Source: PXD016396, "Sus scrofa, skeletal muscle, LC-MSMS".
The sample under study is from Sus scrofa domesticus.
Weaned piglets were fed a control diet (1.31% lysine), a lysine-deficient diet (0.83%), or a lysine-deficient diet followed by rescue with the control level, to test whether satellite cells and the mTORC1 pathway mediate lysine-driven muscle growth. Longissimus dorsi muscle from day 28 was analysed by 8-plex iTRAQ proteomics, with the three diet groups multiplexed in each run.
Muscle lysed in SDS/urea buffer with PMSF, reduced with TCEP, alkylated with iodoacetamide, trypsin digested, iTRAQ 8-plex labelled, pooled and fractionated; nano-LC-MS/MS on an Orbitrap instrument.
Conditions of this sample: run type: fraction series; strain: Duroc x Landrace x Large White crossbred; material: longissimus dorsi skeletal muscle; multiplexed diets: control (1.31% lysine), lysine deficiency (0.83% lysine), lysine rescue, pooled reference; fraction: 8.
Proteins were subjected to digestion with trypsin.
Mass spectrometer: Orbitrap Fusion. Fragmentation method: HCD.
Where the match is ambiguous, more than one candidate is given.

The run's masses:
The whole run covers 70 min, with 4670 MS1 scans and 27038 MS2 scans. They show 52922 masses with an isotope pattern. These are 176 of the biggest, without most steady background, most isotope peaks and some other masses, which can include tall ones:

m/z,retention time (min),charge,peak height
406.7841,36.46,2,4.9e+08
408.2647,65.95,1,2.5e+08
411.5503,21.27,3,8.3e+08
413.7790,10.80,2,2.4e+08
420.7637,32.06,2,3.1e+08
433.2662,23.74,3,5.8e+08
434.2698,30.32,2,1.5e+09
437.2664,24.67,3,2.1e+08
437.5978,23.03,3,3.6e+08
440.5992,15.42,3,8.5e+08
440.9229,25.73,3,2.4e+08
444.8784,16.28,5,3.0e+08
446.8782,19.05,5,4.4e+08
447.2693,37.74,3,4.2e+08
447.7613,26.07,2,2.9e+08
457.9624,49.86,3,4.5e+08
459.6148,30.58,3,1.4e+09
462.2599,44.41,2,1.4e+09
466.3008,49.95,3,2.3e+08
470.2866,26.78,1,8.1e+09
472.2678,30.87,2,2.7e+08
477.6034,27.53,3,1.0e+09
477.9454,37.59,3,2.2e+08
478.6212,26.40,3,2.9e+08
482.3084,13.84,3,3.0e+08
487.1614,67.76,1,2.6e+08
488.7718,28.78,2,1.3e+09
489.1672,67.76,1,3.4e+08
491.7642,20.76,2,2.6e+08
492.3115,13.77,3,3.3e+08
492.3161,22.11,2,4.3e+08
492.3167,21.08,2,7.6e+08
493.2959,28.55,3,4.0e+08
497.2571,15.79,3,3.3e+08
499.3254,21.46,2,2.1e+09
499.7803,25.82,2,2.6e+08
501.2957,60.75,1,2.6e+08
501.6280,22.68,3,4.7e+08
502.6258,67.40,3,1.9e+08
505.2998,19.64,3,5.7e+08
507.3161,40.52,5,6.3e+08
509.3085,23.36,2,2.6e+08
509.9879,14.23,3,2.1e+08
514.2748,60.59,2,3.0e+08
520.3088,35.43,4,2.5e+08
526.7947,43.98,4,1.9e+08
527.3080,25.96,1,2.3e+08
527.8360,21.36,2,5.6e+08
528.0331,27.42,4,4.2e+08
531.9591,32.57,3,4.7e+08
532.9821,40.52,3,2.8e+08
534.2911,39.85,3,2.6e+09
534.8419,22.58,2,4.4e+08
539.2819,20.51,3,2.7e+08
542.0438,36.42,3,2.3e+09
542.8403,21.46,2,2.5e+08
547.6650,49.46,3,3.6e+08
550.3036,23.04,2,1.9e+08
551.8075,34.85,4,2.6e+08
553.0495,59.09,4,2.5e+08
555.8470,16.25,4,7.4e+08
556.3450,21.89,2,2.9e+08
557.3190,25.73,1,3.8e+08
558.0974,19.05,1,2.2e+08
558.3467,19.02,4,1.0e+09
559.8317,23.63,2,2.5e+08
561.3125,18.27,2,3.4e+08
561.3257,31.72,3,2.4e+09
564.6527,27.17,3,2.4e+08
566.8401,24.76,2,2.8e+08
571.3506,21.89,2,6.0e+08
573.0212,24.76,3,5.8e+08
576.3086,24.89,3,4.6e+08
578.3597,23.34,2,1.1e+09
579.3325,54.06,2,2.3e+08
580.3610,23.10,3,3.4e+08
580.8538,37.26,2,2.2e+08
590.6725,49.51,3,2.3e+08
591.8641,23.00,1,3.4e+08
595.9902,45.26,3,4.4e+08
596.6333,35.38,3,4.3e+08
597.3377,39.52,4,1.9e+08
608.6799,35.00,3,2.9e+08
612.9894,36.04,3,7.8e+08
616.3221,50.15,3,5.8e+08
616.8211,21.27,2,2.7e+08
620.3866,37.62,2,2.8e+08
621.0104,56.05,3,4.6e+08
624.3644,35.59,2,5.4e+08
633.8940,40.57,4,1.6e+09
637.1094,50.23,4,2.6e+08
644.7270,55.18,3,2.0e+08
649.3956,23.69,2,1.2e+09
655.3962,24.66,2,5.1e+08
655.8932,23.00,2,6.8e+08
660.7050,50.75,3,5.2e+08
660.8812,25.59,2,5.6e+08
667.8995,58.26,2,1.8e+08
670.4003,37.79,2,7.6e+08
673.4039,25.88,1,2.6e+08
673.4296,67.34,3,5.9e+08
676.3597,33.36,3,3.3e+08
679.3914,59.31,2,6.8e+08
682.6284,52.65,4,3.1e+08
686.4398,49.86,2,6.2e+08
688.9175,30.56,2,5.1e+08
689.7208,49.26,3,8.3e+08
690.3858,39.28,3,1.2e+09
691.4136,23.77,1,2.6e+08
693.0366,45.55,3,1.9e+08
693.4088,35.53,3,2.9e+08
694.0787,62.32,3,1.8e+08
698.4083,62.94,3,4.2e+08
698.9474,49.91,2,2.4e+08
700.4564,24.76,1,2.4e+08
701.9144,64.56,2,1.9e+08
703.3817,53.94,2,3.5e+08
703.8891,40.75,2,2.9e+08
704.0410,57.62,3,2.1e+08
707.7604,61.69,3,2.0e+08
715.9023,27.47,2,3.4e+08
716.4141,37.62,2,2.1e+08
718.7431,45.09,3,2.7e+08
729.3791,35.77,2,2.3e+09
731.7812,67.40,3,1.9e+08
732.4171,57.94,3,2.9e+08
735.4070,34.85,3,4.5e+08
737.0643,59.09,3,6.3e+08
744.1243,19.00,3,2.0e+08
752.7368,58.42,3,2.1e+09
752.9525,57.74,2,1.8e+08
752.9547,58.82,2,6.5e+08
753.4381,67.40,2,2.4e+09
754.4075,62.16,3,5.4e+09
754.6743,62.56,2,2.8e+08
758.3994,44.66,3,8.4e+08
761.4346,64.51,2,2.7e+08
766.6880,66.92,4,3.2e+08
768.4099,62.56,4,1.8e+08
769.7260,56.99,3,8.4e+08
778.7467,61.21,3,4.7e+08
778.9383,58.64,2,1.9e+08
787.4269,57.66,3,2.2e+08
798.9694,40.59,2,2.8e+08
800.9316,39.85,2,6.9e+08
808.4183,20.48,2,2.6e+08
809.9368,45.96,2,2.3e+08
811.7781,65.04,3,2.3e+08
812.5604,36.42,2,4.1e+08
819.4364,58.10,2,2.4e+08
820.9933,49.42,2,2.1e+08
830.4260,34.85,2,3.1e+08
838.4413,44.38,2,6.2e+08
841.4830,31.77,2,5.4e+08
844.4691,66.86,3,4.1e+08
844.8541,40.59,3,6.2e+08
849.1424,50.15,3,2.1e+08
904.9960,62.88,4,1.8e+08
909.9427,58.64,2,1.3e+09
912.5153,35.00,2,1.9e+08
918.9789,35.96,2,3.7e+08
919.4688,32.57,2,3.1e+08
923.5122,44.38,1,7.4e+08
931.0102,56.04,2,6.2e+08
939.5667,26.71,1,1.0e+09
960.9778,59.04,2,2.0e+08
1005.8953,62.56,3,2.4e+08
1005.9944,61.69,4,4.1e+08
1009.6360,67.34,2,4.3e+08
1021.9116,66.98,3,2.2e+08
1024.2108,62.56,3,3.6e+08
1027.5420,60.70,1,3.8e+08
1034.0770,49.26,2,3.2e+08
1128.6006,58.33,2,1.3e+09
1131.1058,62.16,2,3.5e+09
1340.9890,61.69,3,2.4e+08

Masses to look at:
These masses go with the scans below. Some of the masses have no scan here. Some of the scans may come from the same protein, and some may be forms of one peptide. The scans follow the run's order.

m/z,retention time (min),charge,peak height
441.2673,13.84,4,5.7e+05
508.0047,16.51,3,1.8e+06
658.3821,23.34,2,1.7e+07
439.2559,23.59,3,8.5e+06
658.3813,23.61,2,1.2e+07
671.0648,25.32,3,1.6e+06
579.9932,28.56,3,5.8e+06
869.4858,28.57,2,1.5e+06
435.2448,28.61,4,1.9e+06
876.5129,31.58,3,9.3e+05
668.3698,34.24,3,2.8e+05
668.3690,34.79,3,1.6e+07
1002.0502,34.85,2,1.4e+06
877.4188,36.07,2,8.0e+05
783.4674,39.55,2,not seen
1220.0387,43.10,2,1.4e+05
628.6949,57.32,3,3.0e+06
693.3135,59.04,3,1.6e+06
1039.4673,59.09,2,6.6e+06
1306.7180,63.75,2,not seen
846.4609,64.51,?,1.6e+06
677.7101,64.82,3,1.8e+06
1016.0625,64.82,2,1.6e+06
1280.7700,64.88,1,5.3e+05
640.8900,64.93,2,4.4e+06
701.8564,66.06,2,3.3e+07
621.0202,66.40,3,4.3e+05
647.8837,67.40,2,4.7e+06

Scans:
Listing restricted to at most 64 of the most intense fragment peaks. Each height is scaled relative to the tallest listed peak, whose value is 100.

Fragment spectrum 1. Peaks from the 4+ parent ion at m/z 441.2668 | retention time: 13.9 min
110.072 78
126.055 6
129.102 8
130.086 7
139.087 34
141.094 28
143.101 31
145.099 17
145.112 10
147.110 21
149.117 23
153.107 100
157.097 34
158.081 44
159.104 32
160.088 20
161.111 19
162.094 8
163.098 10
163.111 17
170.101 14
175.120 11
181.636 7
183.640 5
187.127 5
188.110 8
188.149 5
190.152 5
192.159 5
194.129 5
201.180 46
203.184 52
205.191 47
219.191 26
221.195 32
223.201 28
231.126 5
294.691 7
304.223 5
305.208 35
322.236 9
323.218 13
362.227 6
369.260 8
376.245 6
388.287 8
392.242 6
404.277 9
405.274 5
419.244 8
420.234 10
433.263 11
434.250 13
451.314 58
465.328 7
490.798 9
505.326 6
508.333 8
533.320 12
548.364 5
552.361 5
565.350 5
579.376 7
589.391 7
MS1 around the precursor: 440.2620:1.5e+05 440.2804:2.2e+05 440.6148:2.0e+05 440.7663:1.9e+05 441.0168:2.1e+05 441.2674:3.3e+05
Interpreted peaks: none
Top candidate: not identified

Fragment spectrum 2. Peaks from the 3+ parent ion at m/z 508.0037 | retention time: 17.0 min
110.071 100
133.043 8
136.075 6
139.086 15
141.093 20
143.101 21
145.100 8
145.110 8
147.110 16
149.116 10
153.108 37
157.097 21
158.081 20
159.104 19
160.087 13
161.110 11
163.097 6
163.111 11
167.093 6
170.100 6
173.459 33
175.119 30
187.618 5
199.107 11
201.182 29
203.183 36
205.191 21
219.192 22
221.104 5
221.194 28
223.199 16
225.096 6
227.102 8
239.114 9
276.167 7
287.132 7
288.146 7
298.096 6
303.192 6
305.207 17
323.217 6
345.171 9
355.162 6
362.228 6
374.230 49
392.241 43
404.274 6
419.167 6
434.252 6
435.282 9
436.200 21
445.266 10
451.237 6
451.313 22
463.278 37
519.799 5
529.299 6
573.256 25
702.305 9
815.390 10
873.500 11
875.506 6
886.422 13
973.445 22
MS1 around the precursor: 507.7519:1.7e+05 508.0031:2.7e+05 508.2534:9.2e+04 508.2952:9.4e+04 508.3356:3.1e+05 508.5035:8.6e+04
Interpreted peaks: none
Top candidate: no reliable match

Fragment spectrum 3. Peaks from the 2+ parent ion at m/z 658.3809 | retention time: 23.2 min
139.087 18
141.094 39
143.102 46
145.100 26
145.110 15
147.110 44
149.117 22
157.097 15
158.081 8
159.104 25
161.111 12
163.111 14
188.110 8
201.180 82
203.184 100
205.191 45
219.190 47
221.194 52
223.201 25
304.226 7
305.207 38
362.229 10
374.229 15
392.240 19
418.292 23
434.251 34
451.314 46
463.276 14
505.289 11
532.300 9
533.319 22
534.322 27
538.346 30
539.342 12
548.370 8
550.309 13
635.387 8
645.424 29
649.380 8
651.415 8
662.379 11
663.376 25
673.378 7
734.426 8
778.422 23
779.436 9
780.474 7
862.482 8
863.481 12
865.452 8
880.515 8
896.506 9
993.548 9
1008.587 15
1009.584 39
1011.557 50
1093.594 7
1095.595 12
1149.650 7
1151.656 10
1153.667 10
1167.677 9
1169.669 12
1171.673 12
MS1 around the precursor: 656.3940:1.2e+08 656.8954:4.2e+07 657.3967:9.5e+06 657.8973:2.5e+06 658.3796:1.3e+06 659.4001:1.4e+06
Interpreted peaks: y1 (451.314), y2 (538.346), b1 (392.240), b2 (463.276), b3 (550.309), b5 (778.422), b6 (865.452), b3-18 (532.300), prec-18(2+) (649.380)
Top candidate: (itraq8)-SASLDSK(itraq8)
Conf.: 0.65
Other candidates: (itraq8)-SASVESK(itraq8) - 0.05

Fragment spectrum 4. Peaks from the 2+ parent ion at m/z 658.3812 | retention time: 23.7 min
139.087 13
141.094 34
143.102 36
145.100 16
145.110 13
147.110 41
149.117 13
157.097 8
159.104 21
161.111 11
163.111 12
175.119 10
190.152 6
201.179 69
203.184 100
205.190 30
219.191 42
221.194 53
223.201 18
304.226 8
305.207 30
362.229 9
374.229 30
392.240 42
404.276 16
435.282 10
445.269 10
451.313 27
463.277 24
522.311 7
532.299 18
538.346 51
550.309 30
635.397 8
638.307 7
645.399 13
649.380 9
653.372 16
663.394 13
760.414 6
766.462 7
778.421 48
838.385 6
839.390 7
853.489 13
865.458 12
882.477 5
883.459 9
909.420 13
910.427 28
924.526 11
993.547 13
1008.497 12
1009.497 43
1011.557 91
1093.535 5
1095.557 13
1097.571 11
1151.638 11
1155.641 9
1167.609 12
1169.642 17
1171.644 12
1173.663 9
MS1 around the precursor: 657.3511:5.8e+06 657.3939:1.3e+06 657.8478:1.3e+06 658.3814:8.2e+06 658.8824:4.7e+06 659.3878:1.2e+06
Interpreted peaks: y1 (451.313), y2 (538.346), y3 (653.372), y4 (766.462), y5 (853.489), y6 (924.526), b1 (392.240), b2 (463.277), b3 (550.309), b4 (663.394), b5 (778.421), b6 (865.458), b2-18 (445.269), b3-18 (532.299), b5-18 (760.414), a2 (435.282), a3 (522.311), a4 (635.397), prec-18(2+) (649.380)
Top candidate: (itraq8)-SASLDSK(itraq8)
Conf.: 0.90

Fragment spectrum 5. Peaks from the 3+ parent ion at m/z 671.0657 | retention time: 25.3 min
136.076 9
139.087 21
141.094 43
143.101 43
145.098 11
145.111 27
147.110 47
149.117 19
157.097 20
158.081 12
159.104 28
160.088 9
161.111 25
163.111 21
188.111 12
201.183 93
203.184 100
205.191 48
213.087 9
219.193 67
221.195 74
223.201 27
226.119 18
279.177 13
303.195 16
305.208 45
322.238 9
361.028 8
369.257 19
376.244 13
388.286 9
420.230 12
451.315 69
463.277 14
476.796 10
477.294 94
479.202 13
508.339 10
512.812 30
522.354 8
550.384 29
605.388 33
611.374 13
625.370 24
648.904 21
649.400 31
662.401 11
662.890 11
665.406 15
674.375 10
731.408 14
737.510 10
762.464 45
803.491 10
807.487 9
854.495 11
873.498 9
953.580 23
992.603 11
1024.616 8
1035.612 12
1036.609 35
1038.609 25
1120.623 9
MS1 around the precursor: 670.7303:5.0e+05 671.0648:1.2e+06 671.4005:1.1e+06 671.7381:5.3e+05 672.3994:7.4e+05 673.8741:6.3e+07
Interpreted peaks: y1 (451.315), y2 (550.384), y3 (665.406), y4 (762.464), b1 (737.510), b1(2+) (369.257), b3 (953.580), b3(2+) (477.294), b4 (1024.616), b4(2+) (512.812), b6(2+) (625.370), b8(2+) (731.408), y5-17 (873.498), intact tag (305.208)
Top candidate: (itraq8)-K(itraq8)TDAPQPDVK(itraq8)
Conf.: 0.99
From: Calnexin (CANX, A0A8D1CNX4)

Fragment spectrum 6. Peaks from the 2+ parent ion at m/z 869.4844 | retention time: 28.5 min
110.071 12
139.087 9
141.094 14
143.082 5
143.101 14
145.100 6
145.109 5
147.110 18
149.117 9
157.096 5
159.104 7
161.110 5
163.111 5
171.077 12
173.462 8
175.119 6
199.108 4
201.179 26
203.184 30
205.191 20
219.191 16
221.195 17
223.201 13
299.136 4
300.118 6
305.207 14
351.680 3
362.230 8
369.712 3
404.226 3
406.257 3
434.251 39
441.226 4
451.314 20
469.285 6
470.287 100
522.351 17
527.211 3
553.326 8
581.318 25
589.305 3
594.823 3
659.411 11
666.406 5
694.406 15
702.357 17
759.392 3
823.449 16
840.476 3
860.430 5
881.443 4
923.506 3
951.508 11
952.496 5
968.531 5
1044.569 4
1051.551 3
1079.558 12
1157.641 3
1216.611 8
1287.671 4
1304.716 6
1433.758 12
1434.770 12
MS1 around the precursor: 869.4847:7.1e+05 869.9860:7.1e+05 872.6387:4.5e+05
Interpreted peaks: y1 (451.314), y2 (522.351), y3 (659.411), y6 (1044.569), y7 (1157.641), y8 (1304.716), b1 (434.251), b2 (581.318), b3 (694.406), b4 (823.449), b5 (951.508), b6 (1079.558), b7 (1216.611), b8 (1287.671), a1 (406.257), a2 (553.326), a3 (666.406), a5 (923.506), imm(H) (110.071)
Top candidate: (itraq8)-EFIEQQHAK(itraq8)
Conf.: 0.99
From: NADH dehydrogenase [ubiquinone] 1 beta subcomplex subunit 10 (A0A8D0R7A9)

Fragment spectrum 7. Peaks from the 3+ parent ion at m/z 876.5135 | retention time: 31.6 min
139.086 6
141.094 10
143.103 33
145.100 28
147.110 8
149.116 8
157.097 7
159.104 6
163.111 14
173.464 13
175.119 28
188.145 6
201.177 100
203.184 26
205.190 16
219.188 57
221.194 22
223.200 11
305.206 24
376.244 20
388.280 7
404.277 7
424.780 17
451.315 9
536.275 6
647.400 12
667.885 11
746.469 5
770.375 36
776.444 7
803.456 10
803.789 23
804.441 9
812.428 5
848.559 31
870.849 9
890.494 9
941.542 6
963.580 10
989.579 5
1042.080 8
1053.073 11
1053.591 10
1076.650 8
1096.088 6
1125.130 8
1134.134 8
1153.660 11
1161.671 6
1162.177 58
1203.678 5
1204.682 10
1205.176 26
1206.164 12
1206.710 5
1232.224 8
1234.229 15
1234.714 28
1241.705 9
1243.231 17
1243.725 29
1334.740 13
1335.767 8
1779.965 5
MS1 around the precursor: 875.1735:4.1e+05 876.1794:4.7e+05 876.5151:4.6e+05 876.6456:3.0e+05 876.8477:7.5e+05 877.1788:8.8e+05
Interpreted peaks: none
Top candidate: no peptide assigned

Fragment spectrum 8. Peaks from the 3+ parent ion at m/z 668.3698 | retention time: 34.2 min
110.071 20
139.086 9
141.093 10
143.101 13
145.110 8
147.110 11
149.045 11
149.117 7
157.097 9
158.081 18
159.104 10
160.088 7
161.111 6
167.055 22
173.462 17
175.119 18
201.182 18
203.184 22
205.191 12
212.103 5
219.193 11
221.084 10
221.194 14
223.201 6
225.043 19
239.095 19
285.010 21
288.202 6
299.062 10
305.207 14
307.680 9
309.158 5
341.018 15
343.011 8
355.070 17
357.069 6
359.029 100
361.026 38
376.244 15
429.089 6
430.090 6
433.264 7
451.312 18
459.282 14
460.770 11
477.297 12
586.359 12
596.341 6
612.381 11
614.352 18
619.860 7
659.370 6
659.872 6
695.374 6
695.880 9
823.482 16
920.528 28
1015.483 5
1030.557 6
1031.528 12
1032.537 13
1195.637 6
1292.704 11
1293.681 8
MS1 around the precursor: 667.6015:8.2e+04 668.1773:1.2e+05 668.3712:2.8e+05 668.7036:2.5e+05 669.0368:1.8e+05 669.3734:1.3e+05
Interpreted peaks: y1 (175.119), y5 (612.381), y7 (823.482), y8 (920.528), y8(2+) (460.770), y11 (1195.637), y12 (1292.704), y13(2+) (695.374), b1 (376.244), b2 (477.297), b3 (614.352), b3(2+) (307.680), b2-18 (459.282), b3-18 (596.341), a3 (586.359), imm(H) (110.071), y13(2+) M+1 (695.880)
Top candidate: (itraq8)-ATHPPSSTPPNPLLNR
Conf.: 0.99
From: Voltage-dependent L-type calcium channel subunit beta-1 (CACNB1, A0A4X1UHU6)

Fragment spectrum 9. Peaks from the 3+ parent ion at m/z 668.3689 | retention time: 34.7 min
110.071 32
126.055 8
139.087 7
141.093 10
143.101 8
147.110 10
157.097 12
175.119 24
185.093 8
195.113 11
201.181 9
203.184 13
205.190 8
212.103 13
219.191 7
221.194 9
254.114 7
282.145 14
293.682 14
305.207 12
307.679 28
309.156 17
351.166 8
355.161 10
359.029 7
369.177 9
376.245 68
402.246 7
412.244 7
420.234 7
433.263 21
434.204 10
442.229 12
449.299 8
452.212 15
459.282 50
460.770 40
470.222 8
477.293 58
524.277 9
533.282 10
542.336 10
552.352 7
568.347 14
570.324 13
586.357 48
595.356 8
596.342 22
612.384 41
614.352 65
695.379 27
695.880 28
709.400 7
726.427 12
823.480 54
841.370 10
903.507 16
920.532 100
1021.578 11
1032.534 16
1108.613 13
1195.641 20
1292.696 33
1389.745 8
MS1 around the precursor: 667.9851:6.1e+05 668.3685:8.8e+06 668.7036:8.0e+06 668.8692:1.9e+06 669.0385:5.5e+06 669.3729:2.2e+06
The same precursor as scan 8. Shared peaks include scan 8's y1, y5, y7, y8, y8(2+), y11, y12 and y13(2+).
Interpreted peaks: y1 (175.119), y3 (402.246), y5 (612.384), y6 (726.427), y7 (823.480), y7(2+) (412.244), y8 (920.532), y8(2+) (460.770), y9 (1021.578), y10 (1108.613), y11 (1195.641), y12 (1292.696), y13 (1389.745), y13(2+) (695.379), b2 (477.293), b3 (614.352), b3(2+) (307.679), y5-17 (595.356), y6-17 (709.400), y8-17 (903.507), b2-18 (459.282), b3-18 (596.342), b8-18(2+) (533.282), a2 (449.299), a3 (586.357), int. PS-28 (157.097), int. PS (185.093), int. PP (195.113), int. PN (212.103), int. PPS (282.145), int. PPN (309.156), int. PPSS (369.177), int. PPSST (470.222), imm(H) (110.071), y13(2+) M+1 (695.880)
Top candidate: (itraq8)-ATHPPSSTPPNPLLNR
Conf.: 0.99
From: Voltage-dependent L-type calcium channel subunit beta-1 (CACNB1, A0A4X1UHU6)

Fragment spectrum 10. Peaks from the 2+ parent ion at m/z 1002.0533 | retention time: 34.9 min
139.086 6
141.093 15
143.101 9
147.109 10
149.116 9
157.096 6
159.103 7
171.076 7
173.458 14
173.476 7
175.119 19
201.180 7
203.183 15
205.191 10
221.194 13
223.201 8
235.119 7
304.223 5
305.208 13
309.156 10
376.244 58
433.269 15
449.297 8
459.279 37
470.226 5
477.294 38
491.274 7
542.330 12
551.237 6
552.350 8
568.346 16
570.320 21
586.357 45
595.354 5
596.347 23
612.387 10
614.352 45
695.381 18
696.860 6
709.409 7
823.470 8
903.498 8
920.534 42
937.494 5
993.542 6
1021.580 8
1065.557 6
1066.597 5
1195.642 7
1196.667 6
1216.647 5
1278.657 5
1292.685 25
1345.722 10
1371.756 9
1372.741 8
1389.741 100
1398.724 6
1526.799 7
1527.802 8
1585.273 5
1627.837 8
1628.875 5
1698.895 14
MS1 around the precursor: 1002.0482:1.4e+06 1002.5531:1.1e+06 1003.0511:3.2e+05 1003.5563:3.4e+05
The same neutral mass as scan 8, in a different charge state. Recurring here: that scan's b3, y1, y5, y7, y8, y11, y12 and y13(2+).
Interpreted peaks: y1 (175.119), y5 (612.387), y7 (823.470), y8 (920.534), y9 (1021.580), y11 (1195.642), y12 (1292.685), y13 (1389.741), y13(2+) (695.381), y14 (1526.799), y15 (1627.837), b1 (376.244), b2 (477.294), b3 (614.352), y5-17 (595.354), y6-17 (709.409), y8-17 (903.498), y13-18 (1371.756), y13-17 (1372.741), b2-18 (459.279), b3-18 (596.347), b8-18 (1065.557), a2 (449.297), a3 (586.357), prec-17(2+) (993.542), int. HP (235.119), int. PPN (309.156), intact tag (305.208), y14 M+1 (1527.802)
Top candidate: (itraq8)-ATHPPSSTPPNPLLNR
Conf.: 0.99
From: Voltage-dependent L-type calcium channel subunit beta-1 (CACNB1, A0A4X1UHU6)

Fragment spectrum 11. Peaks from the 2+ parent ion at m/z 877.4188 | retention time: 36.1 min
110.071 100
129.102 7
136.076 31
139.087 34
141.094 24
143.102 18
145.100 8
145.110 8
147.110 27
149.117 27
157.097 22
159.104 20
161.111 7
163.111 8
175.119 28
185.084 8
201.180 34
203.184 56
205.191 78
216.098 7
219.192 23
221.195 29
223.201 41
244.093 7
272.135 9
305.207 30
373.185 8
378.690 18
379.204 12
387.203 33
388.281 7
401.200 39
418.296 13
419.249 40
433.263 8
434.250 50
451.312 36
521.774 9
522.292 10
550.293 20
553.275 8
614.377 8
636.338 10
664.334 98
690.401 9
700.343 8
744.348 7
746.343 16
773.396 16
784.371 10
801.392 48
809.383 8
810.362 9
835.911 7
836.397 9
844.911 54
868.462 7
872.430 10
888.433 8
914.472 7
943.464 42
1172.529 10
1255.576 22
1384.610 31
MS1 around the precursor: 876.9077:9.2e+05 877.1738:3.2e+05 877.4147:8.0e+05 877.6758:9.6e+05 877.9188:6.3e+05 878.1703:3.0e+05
Interpreted peaks: y1 (175.119), y4 (553.275), y5 (700.343), y6 (801.392), y6(2+) (401.200), y7 (872.430), y8 (943.464), y10 (1172.529), b4 (810.362), y2-17 (272.135), y3-17 (373.185), y6-17 (784.371), y11-64 (1255.576), b6-64 (888.433), prec-64(2+) (844.911), imm(Y) (136.076)
Top candidate: (itraq8)-EM(ox)NDAATFYTNR isolated at M+1
Conf.: 0.90
From: Adenylyl cyclase-associated protein (CAP2, A0A4X1VN46)

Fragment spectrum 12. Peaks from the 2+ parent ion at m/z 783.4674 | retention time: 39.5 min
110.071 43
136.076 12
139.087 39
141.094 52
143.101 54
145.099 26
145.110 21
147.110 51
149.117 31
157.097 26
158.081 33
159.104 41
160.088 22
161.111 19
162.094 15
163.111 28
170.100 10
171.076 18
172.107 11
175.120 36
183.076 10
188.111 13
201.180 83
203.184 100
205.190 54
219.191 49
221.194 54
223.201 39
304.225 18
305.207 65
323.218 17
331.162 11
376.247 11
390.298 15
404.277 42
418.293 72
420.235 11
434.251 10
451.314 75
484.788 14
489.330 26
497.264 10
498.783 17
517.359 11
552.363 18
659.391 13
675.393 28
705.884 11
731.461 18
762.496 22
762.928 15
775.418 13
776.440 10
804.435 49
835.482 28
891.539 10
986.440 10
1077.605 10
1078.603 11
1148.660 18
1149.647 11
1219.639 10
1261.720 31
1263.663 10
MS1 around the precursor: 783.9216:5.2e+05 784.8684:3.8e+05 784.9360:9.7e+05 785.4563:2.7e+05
Interpreted peaks: y1 (451.314), y2 (552.363), y4 (762.496), y5 (891.539), y7 (1077.605), b1 (418.293), b2 (489.330), b4 (675.393), b5 (804.435), a1 (390.298), a5 (776.440), y7 M+1 (1078.603)
Top candidate: (itraq8)-IAGEEPLTK(itraq8)
Conf.: 0.99
From: Ataxin-10 (ATXN10, A0A8D0YS34)

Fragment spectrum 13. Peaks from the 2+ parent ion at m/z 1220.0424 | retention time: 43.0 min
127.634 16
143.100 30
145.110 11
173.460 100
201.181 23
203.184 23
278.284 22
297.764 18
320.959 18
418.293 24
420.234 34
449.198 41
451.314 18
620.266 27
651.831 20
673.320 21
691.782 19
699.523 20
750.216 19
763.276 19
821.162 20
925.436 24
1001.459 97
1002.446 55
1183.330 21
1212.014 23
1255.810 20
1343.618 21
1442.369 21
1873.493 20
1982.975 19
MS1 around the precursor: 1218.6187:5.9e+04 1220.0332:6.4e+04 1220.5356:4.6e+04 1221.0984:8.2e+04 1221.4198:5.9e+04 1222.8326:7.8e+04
Interpreted peaks: y3 (449.198), y5 (620.266), y9 (1001.459), y12 (1343.618), b1 (418.293)
Top candidate: (itraq8)-LC(cam)QC(cam)NDNIDPNAVGNC(cam)NR isolated at M+1
Conf.: 0.75
Other candidates: (itraq8)-LC(cam)QC(cam)N(deam)DNIDPNAVGNC(cam)NR - 0.05
From: Laminin subunit gamma-1 (A0A8D1DTR8), if the peptide is right

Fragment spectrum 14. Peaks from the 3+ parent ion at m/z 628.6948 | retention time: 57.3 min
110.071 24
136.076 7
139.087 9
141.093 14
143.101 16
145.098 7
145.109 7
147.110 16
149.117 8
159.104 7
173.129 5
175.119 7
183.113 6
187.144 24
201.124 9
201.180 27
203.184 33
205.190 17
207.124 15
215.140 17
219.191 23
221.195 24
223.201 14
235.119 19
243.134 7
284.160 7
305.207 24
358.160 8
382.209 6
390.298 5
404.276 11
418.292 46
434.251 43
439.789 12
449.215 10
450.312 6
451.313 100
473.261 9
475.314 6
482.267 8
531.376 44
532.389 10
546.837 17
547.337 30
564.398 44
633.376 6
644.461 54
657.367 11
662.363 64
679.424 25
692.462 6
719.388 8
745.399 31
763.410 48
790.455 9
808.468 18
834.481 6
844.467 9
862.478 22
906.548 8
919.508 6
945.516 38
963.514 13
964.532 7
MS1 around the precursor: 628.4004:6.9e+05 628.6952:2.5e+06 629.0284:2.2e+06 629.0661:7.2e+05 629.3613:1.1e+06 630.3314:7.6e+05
Interpreted peaks: y1 (451.313), y2 (564.398), y3 (679.424), y4 (808.468), b1 (434.251), b2 (547.337), b3 (662.363), b4 (763.410), b5 (862.478), b6 (963.514), y4-18 (790.455), b4-18 (745.399), b5-18 (844.467), b6-18 (945.516), a5 (834.481), int. TV-28 (173.129), int. TV-18 (183.113), int. TL-28 (187.144), int. TV (201.124), int. TL (215.140), int. LE (243.134), int. LED (358.160)
Top candidate: (itraq8)-ELDTVTLEDIK(itraq8)
Conf.: 0.99
From: 26S proteasome non-ATPase regulatory subunit 3 (PSMD3, A0A0B8RSC7)

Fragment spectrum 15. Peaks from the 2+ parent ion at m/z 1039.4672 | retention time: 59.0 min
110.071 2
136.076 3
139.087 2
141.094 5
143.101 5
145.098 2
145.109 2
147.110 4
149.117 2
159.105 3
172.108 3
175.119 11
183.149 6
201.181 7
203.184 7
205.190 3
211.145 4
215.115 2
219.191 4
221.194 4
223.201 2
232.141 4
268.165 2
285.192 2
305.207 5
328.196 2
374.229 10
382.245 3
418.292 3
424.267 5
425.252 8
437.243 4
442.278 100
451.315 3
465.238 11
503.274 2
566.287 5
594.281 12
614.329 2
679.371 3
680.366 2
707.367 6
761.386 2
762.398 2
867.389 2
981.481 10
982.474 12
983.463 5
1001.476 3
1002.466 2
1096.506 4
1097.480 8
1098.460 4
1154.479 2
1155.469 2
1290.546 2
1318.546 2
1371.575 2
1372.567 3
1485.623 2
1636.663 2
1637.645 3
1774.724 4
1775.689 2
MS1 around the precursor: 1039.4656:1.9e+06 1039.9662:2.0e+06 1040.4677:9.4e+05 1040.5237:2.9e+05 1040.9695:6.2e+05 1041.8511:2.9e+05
Interpreted peaks: y1 (175.119), y2 (232.141), y4 (442.278), y6 (614.329), y7 (761.386), y9 (981.481), y10 (1096.506), y12 (1371.575), b1 (465.238), b2 (594.281), b3 (707.367), b4 (867.389), b7 (1154.479), b11 (1636.663), y2-17 (215.115), y3-17 (328.196), y4-18 (424.267), y4-17 (425.252), a1 (437.243), a2 (566.287), a3 (679.371), int. PL-28 (183.149), int. PL (211.145), int. PLG (268.165), imm(Y) (136.076)
Top candidate: (itraq8)-C(cam)ELC(cam)DDGYFGDPLGR
Conf.: 0.99
From: Laminin subunit gamma-1 (A0A8D1DTR8)

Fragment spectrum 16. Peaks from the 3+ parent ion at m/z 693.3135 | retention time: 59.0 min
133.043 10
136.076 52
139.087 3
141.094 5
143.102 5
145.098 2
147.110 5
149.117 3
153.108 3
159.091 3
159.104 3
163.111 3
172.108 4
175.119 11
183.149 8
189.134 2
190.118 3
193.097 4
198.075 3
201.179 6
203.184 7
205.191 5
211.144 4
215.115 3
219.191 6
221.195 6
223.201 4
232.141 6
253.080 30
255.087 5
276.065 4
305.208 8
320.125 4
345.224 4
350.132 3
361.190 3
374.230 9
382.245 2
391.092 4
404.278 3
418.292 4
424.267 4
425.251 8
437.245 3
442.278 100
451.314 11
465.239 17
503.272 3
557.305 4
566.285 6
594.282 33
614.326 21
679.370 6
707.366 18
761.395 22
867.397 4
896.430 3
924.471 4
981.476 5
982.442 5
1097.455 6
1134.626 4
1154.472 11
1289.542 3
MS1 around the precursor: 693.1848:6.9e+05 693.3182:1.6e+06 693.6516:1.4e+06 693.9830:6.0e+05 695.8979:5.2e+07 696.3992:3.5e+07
The same neutral mass as scan 15, in a different charge state and at about the same time. The peaks in common include scan 15's b4, b7, y1, y2, y4, y6, y7 and y9.
Interpreted peaks: y1 (175.119), y2 (232.141), y3 (345.224), y4 (442.278), y5 (557.305), y6 (614.326), y7 (761.395), y8 (924.471), y9 (981.476), b1 (465.239), b2 (594.282), b3 (707.366), b4 (867.397), b5 (982.442), b6 (1097.455), b7 (1154.472), y2-17 (215.115), y4-18 (424.267), y4-17 (425.251), a1 (437.245), a2 (566.285), a3 (679.370), int. PL-28 (183.149), int. PL (211.144), int. C(cam)D (276.065), int. FGD (320.125), int. C(cam)DD (391.092), imm(C(cam)) (133.043), imm(Y) (136.076)
Top candidate: (itraq8)-C(cam)ELC(cam)DDGYFGDPLGR
Conf.: 0.99
From: Laminin subunit gamma-1 (A0A8D1DTR8)

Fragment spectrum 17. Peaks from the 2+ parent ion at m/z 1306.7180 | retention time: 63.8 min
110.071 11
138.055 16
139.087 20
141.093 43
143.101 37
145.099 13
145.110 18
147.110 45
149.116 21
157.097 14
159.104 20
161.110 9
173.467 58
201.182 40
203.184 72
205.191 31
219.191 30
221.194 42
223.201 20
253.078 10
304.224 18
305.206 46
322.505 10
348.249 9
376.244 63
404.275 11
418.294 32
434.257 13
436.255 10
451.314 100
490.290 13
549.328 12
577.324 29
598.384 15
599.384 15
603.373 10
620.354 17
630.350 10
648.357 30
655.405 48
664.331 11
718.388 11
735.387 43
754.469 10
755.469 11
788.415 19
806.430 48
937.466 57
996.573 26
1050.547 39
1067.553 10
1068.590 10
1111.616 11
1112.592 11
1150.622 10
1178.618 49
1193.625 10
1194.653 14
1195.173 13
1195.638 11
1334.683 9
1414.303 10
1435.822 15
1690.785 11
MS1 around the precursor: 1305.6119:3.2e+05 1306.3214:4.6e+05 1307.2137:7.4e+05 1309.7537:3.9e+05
Interpreted peaks: y1 (451.314), y2 (598.384), y3 (655.405), y4 (754.469), y6 (996.573), y7 (1111.616), b1 (376.244), b3 (490.290), b4 (577.324), b5 (648.357), b6 (735.387), b7 (806.430), b8 (937.466), b9 (1050.547), b10 (1178.618), b5-18 (630.350), b7-18 (788.415), a1 (348.249), a4 (549.328)
Top candidate: (itraq8)-AGGSASAMLQPLLDNQVGFK(itraq8)
Conf.: 0.99
From: Proteasome subunit beta (A0A480LMY7)

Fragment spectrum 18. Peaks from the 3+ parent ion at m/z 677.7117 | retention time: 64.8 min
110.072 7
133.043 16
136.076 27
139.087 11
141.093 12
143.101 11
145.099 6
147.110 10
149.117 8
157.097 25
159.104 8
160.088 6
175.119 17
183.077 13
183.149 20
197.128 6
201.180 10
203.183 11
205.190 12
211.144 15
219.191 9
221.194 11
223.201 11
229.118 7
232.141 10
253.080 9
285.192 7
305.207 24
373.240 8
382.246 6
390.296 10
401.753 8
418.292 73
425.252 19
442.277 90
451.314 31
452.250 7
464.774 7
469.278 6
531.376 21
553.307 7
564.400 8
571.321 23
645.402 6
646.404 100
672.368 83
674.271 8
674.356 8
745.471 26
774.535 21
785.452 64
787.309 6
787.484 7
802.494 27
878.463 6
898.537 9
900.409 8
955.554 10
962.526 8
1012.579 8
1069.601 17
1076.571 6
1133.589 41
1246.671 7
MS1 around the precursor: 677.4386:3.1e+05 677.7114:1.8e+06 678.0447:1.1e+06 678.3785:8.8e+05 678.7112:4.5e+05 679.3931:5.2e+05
Interpreted peaks: y1 (175.119), y2 (232.141), y4 (442.277), y5 (571.321), y6 (672.368), y7 (785.452), y8 (898.537), y9 (955.554), y10 (1012.579), y11 (1069.601), b1 (418.292), b2 (531.376), b3 (646.404), b4 (745.471), b5 (802.494), b6 (962.526), b8 (1076.571), b9 (1133.589), b10 (1246.671), y4-17 (425.252), y5-18 (553.307), y9-18(2+) (469.278), a1 (390.296), int. VG (157.097), int. PL-28 (183.149), int. PL (211.144), int. LD (229.118), imm(C(cam)) (133.043)
Top candidate: (itraq8)-ILDVGC(cam)GGGLLTEPLGR
Conf.: 0.99
From: Ubiquinone biosynthesis O-methyltransferase, mitochondrial (COQ3, A0A8D1H6H0)

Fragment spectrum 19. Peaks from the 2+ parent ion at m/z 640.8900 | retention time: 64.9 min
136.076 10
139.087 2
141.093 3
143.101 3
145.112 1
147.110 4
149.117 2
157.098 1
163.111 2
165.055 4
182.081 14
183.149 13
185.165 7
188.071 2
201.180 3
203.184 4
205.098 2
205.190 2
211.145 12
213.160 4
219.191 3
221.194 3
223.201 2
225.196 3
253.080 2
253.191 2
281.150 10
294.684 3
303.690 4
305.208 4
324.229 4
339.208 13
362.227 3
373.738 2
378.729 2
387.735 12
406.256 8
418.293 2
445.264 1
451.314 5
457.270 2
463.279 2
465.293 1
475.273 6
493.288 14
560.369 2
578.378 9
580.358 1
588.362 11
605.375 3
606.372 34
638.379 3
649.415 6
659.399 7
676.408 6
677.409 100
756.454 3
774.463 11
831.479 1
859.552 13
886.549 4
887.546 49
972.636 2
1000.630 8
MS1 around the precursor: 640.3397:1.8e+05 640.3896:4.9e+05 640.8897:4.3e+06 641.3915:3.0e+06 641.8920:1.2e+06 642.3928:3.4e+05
Interpreted peaks: y1 (182.081), y2 (281.150), b1 (406.256), b2 (493.288), b3 (606.372), b4 (677.409), b5 (774.463), b6 (887.546), b7 (1000.630), b2-18 (475.273), b3-18 (588.362), b4-18 (659.399), b5-18 (756.454), a2 (465.293), a3 (578.378), a4 (649.415), a6 (859.552), a7 (972.636), int. PI-28 (183.149), int. IV-28 (185.165), int. PI (211.145), int. IV (213.160), int. PII (324.229), imm(Y) (136.076)
Top candidate: (itraq8)-TSLAPIIVY
Conf.: 0.99
From: Voltage-dependent L-type calcium channel subunit beta-1 (CACNB1, A0A4X1UHU6)

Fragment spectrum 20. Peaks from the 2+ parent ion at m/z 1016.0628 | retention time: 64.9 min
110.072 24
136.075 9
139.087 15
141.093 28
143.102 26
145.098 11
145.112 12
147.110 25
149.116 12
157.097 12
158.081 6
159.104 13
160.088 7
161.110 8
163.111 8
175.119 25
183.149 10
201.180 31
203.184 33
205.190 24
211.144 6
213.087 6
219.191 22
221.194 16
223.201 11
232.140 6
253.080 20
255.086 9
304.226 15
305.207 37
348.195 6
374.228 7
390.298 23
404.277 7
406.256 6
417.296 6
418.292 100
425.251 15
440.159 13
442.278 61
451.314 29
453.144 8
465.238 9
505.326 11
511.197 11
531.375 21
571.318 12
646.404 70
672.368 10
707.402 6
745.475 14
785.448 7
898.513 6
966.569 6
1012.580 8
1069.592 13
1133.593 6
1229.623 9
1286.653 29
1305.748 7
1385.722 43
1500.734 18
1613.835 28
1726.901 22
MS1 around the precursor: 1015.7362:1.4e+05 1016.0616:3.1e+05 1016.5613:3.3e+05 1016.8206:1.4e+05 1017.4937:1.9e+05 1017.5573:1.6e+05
The same neutral mass as scan 18, at another charge and at about the same time. Shared peaks include scan 18's y1, y2, y4, y5, y6, y7, y10 and y11.
Interpreted peaks: y1 (175.119), y2 (232.140), y4 (442.278), y5 (571.318), y6 (672.368), y7 (785.448), y10 (1012.580), y11 (1069.592), y12 (1229.623), y13 (1286.653), y14 (1385.722), y15 (1500.734), y16 (1613.835), b1 (418.292), b2 (531.375), b3 (646.404), b4 (745.475), b9 (1133.593), y4-17 (425.251), a1 (390.298), int. VG (157.097), int. PL-28 (183.149), int. PL (211.144)
Top candidate: (itraq8)-ILDVGC(cam)GGGLLTEPLGR
Conf.: 0.99
From: Ubiquinone biosynthesis O-methyltransferase, mitochondrial (COQ3, A0A8D1H6H0)

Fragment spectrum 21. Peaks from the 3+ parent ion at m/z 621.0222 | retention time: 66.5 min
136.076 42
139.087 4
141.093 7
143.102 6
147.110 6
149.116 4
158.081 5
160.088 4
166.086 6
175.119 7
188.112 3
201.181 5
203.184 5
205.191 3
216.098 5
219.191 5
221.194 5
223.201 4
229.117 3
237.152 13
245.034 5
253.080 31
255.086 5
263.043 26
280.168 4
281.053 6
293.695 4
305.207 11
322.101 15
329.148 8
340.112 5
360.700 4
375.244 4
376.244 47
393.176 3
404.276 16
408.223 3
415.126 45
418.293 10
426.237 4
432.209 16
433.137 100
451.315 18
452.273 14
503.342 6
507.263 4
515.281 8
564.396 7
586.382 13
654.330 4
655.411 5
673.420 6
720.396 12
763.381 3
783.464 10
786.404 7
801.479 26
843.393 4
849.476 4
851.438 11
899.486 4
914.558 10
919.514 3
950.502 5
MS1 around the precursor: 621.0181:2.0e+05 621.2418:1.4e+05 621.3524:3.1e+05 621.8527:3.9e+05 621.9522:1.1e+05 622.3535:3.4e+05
Interpreted peaks: y1 (451.315), y2 (564.396), b1 (418.293), b4 (720.396), b5 (851.438), b6 (950.502)
Top candidate: (itraq8)-LMNGMVAEFLK(itraq8)
Conf.: 0.90
From: Adenylyl cyclase-associated protein (CAP2, A0A4X1VN46)

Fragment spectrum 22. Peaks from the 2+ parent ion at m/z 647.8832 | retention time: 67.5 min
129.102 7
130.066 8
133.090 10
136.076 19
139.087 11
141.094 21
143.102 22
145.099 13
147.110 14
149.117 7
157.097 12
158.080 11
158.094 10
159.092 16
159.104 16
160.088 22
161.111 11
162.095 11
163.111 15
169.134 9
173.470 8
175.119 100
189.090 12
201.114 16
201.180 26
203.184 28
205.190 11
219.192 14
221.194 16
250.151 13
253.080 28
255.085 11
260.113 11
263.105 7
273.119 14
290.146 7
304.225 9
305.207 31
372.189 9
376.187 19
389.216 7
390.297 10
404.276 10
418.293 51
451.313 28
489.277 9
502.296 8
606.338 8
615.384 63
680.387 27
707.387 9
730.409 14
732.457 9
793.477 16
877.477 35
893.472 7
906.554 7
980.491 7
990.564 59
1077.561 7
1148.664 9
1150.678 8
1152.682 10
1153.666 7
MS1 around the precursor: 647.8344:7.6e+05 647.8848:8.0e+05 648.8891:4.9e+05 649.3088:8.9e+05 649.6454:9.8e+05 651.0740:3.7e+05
Interpreted peaks: y1 (175.119), y2 (290.146), y3 (389.216), y4 (502.296), y5 (615.384), y6 (730.409), y7 (877.477), b1 (418.293), b3 (680.387), b4 (793.477), b5 (906.554), y1-17 (158.094), y2-17 (273.119), y3-17 (372.189), a1 (390.297), int. FDL (376.187)
Top candidate: (itraq8)-IFDLLVDR
Conf.: 0.99
From: NADH dehydrogenase [ubiquinone] 1 beta subcomplex subunit 10 (A0A8D0R7A9)

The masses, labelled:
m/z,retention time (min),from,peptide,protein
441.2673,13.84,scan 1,not assigned,-
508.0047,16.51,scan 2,not assigned,-
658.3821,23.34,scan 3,(itraq8)-SASLDSK(itraq8) (uncertain),-
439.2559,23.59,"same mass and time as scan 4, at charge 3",(itraq8)-SASLDSK(itraq8),-
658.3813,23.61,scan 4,(itraq8)-SASLDSK(itraq8),-
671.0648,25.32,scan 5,(itraq8)-K(itraq8)TDAPQPDVK(itraq8),CANX
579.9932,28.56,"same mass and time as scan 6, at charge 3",(itraq8)-EFIEQQHAK(itraq8),NADH dehydrogenase [ubiquinone] 1 beta subcomplex subunit 10 (A0A8D0R7A9)
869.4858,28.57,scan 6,(itraq8)-EFIEQQHAK(itraq8),NADH dehydrogenase [ubiquinone] 1 beta subcomplex subunit 10 (A0A8D0R7A9)
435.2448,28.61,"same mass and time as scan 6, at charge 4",(itraq8)-EFIEQQHAK(itraq8),NADH dehydrogenase [ubiquinone] 1 beta subcomplex subunit 10 (A0A8D0R7A9)
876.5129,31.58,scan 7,not assigned,-
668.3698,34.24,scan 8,(itraq8)-ATHPPSSTPPNPLLNR,CACNB1
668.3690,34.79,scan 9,(itraq8)-ATHPPSSTPPNPLLNR,CACNB1
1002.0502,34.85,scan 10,(itraq8)-ATHPPSSTPPNPLLNR,CACNB1
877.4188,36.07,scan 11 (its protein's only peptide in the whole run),(itraq8)-EM(ox)NDAATFYTNR isolated at M+1,CAP2 (rests on one peptide)
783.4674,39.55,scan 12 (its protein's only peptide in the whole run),(itraq8)-IAGEEPLTK(itraq8),ATXN10 (rests on one peptide)
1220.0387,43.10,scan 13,(itraq8)-LC(cam)QC(cam)NDNIDPNAVGNC(cam)NR isolated at M+1 (uncertain),"Laminin subunit gamma-1 (A0A8D1DTR8), if the peptide is right"
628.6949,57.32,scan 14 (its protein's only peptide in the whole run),(itraq8)-ELDTVTLEDIK(itraq8),PSMD3 (rests on one peptide)
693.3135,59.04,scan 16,(itraq8)-C(cam)ELC(cam)DDGYFGDPLGR,Laminin subunit gamma-1 (A0A8D1DTR8)
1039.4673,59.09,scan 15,(itraq8)-C(cam)ELC(cam)DDGYFGDPLGR,Laminin subunit gamma-1 (A0A8D1DTR8)
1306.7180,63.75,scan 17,(itraq8)-AGGSASAMLQPLLDNQVGFK(itraq8),Proteasome subunit beta (A0A480LMY7)
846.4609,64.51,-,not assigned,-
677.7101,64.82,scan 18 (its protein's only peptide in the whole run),(itraq8)-ILDVGC(cam)GGGLLTEPLGR,COQ3 (rests on one peptide)
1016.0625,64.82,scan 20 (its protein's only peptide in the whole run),(itraq8)-ILDVGC(cam)GGGLLTEPLGR,COQ3 (rests on one peptide)
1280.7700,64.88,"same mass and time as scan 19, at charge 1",(itraq8)-TSLAPIIVY,CACNB1
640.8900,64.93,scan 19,(itraq8)-TSLAPIIVY,CACNB1
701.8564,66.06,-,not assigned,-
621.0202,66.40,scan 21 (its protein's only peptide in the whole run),(itraq8)-LMNGMVAEFLK(itraq8),CAP2 (rests on one peptide)
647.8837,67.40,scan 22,(itraq8)-IFDLLVDR,NADH dehydrogenase [ubiquinone] 1 beta subcomplex subunit 10 (A0A8D0R7A9)

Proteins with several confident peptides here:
- Scans 6 and 22: 2 peptides of NADH dehydrogenase [ubiquinone] 1 beta subcomplex subunit 10 (A0A8D0R7A9). These scans cover residues 159-166 and 173-181 of its 299 residues.
- Scans 8, 9, 10 and 19: 2 peptides of Voltage-dependent L-type calcium channel subunit beta-1 (CACNB1, A0A4X1UHU6). These scans cover residues 380-388 and 456-471 of its 783 residues.
- Scans 11 and 21: 2 peptides of Adenylyl cyclase-associated protein (CAP2, A0A4X1VN46). These scans cover residues 52-62 and 158-169 of its 486 residues.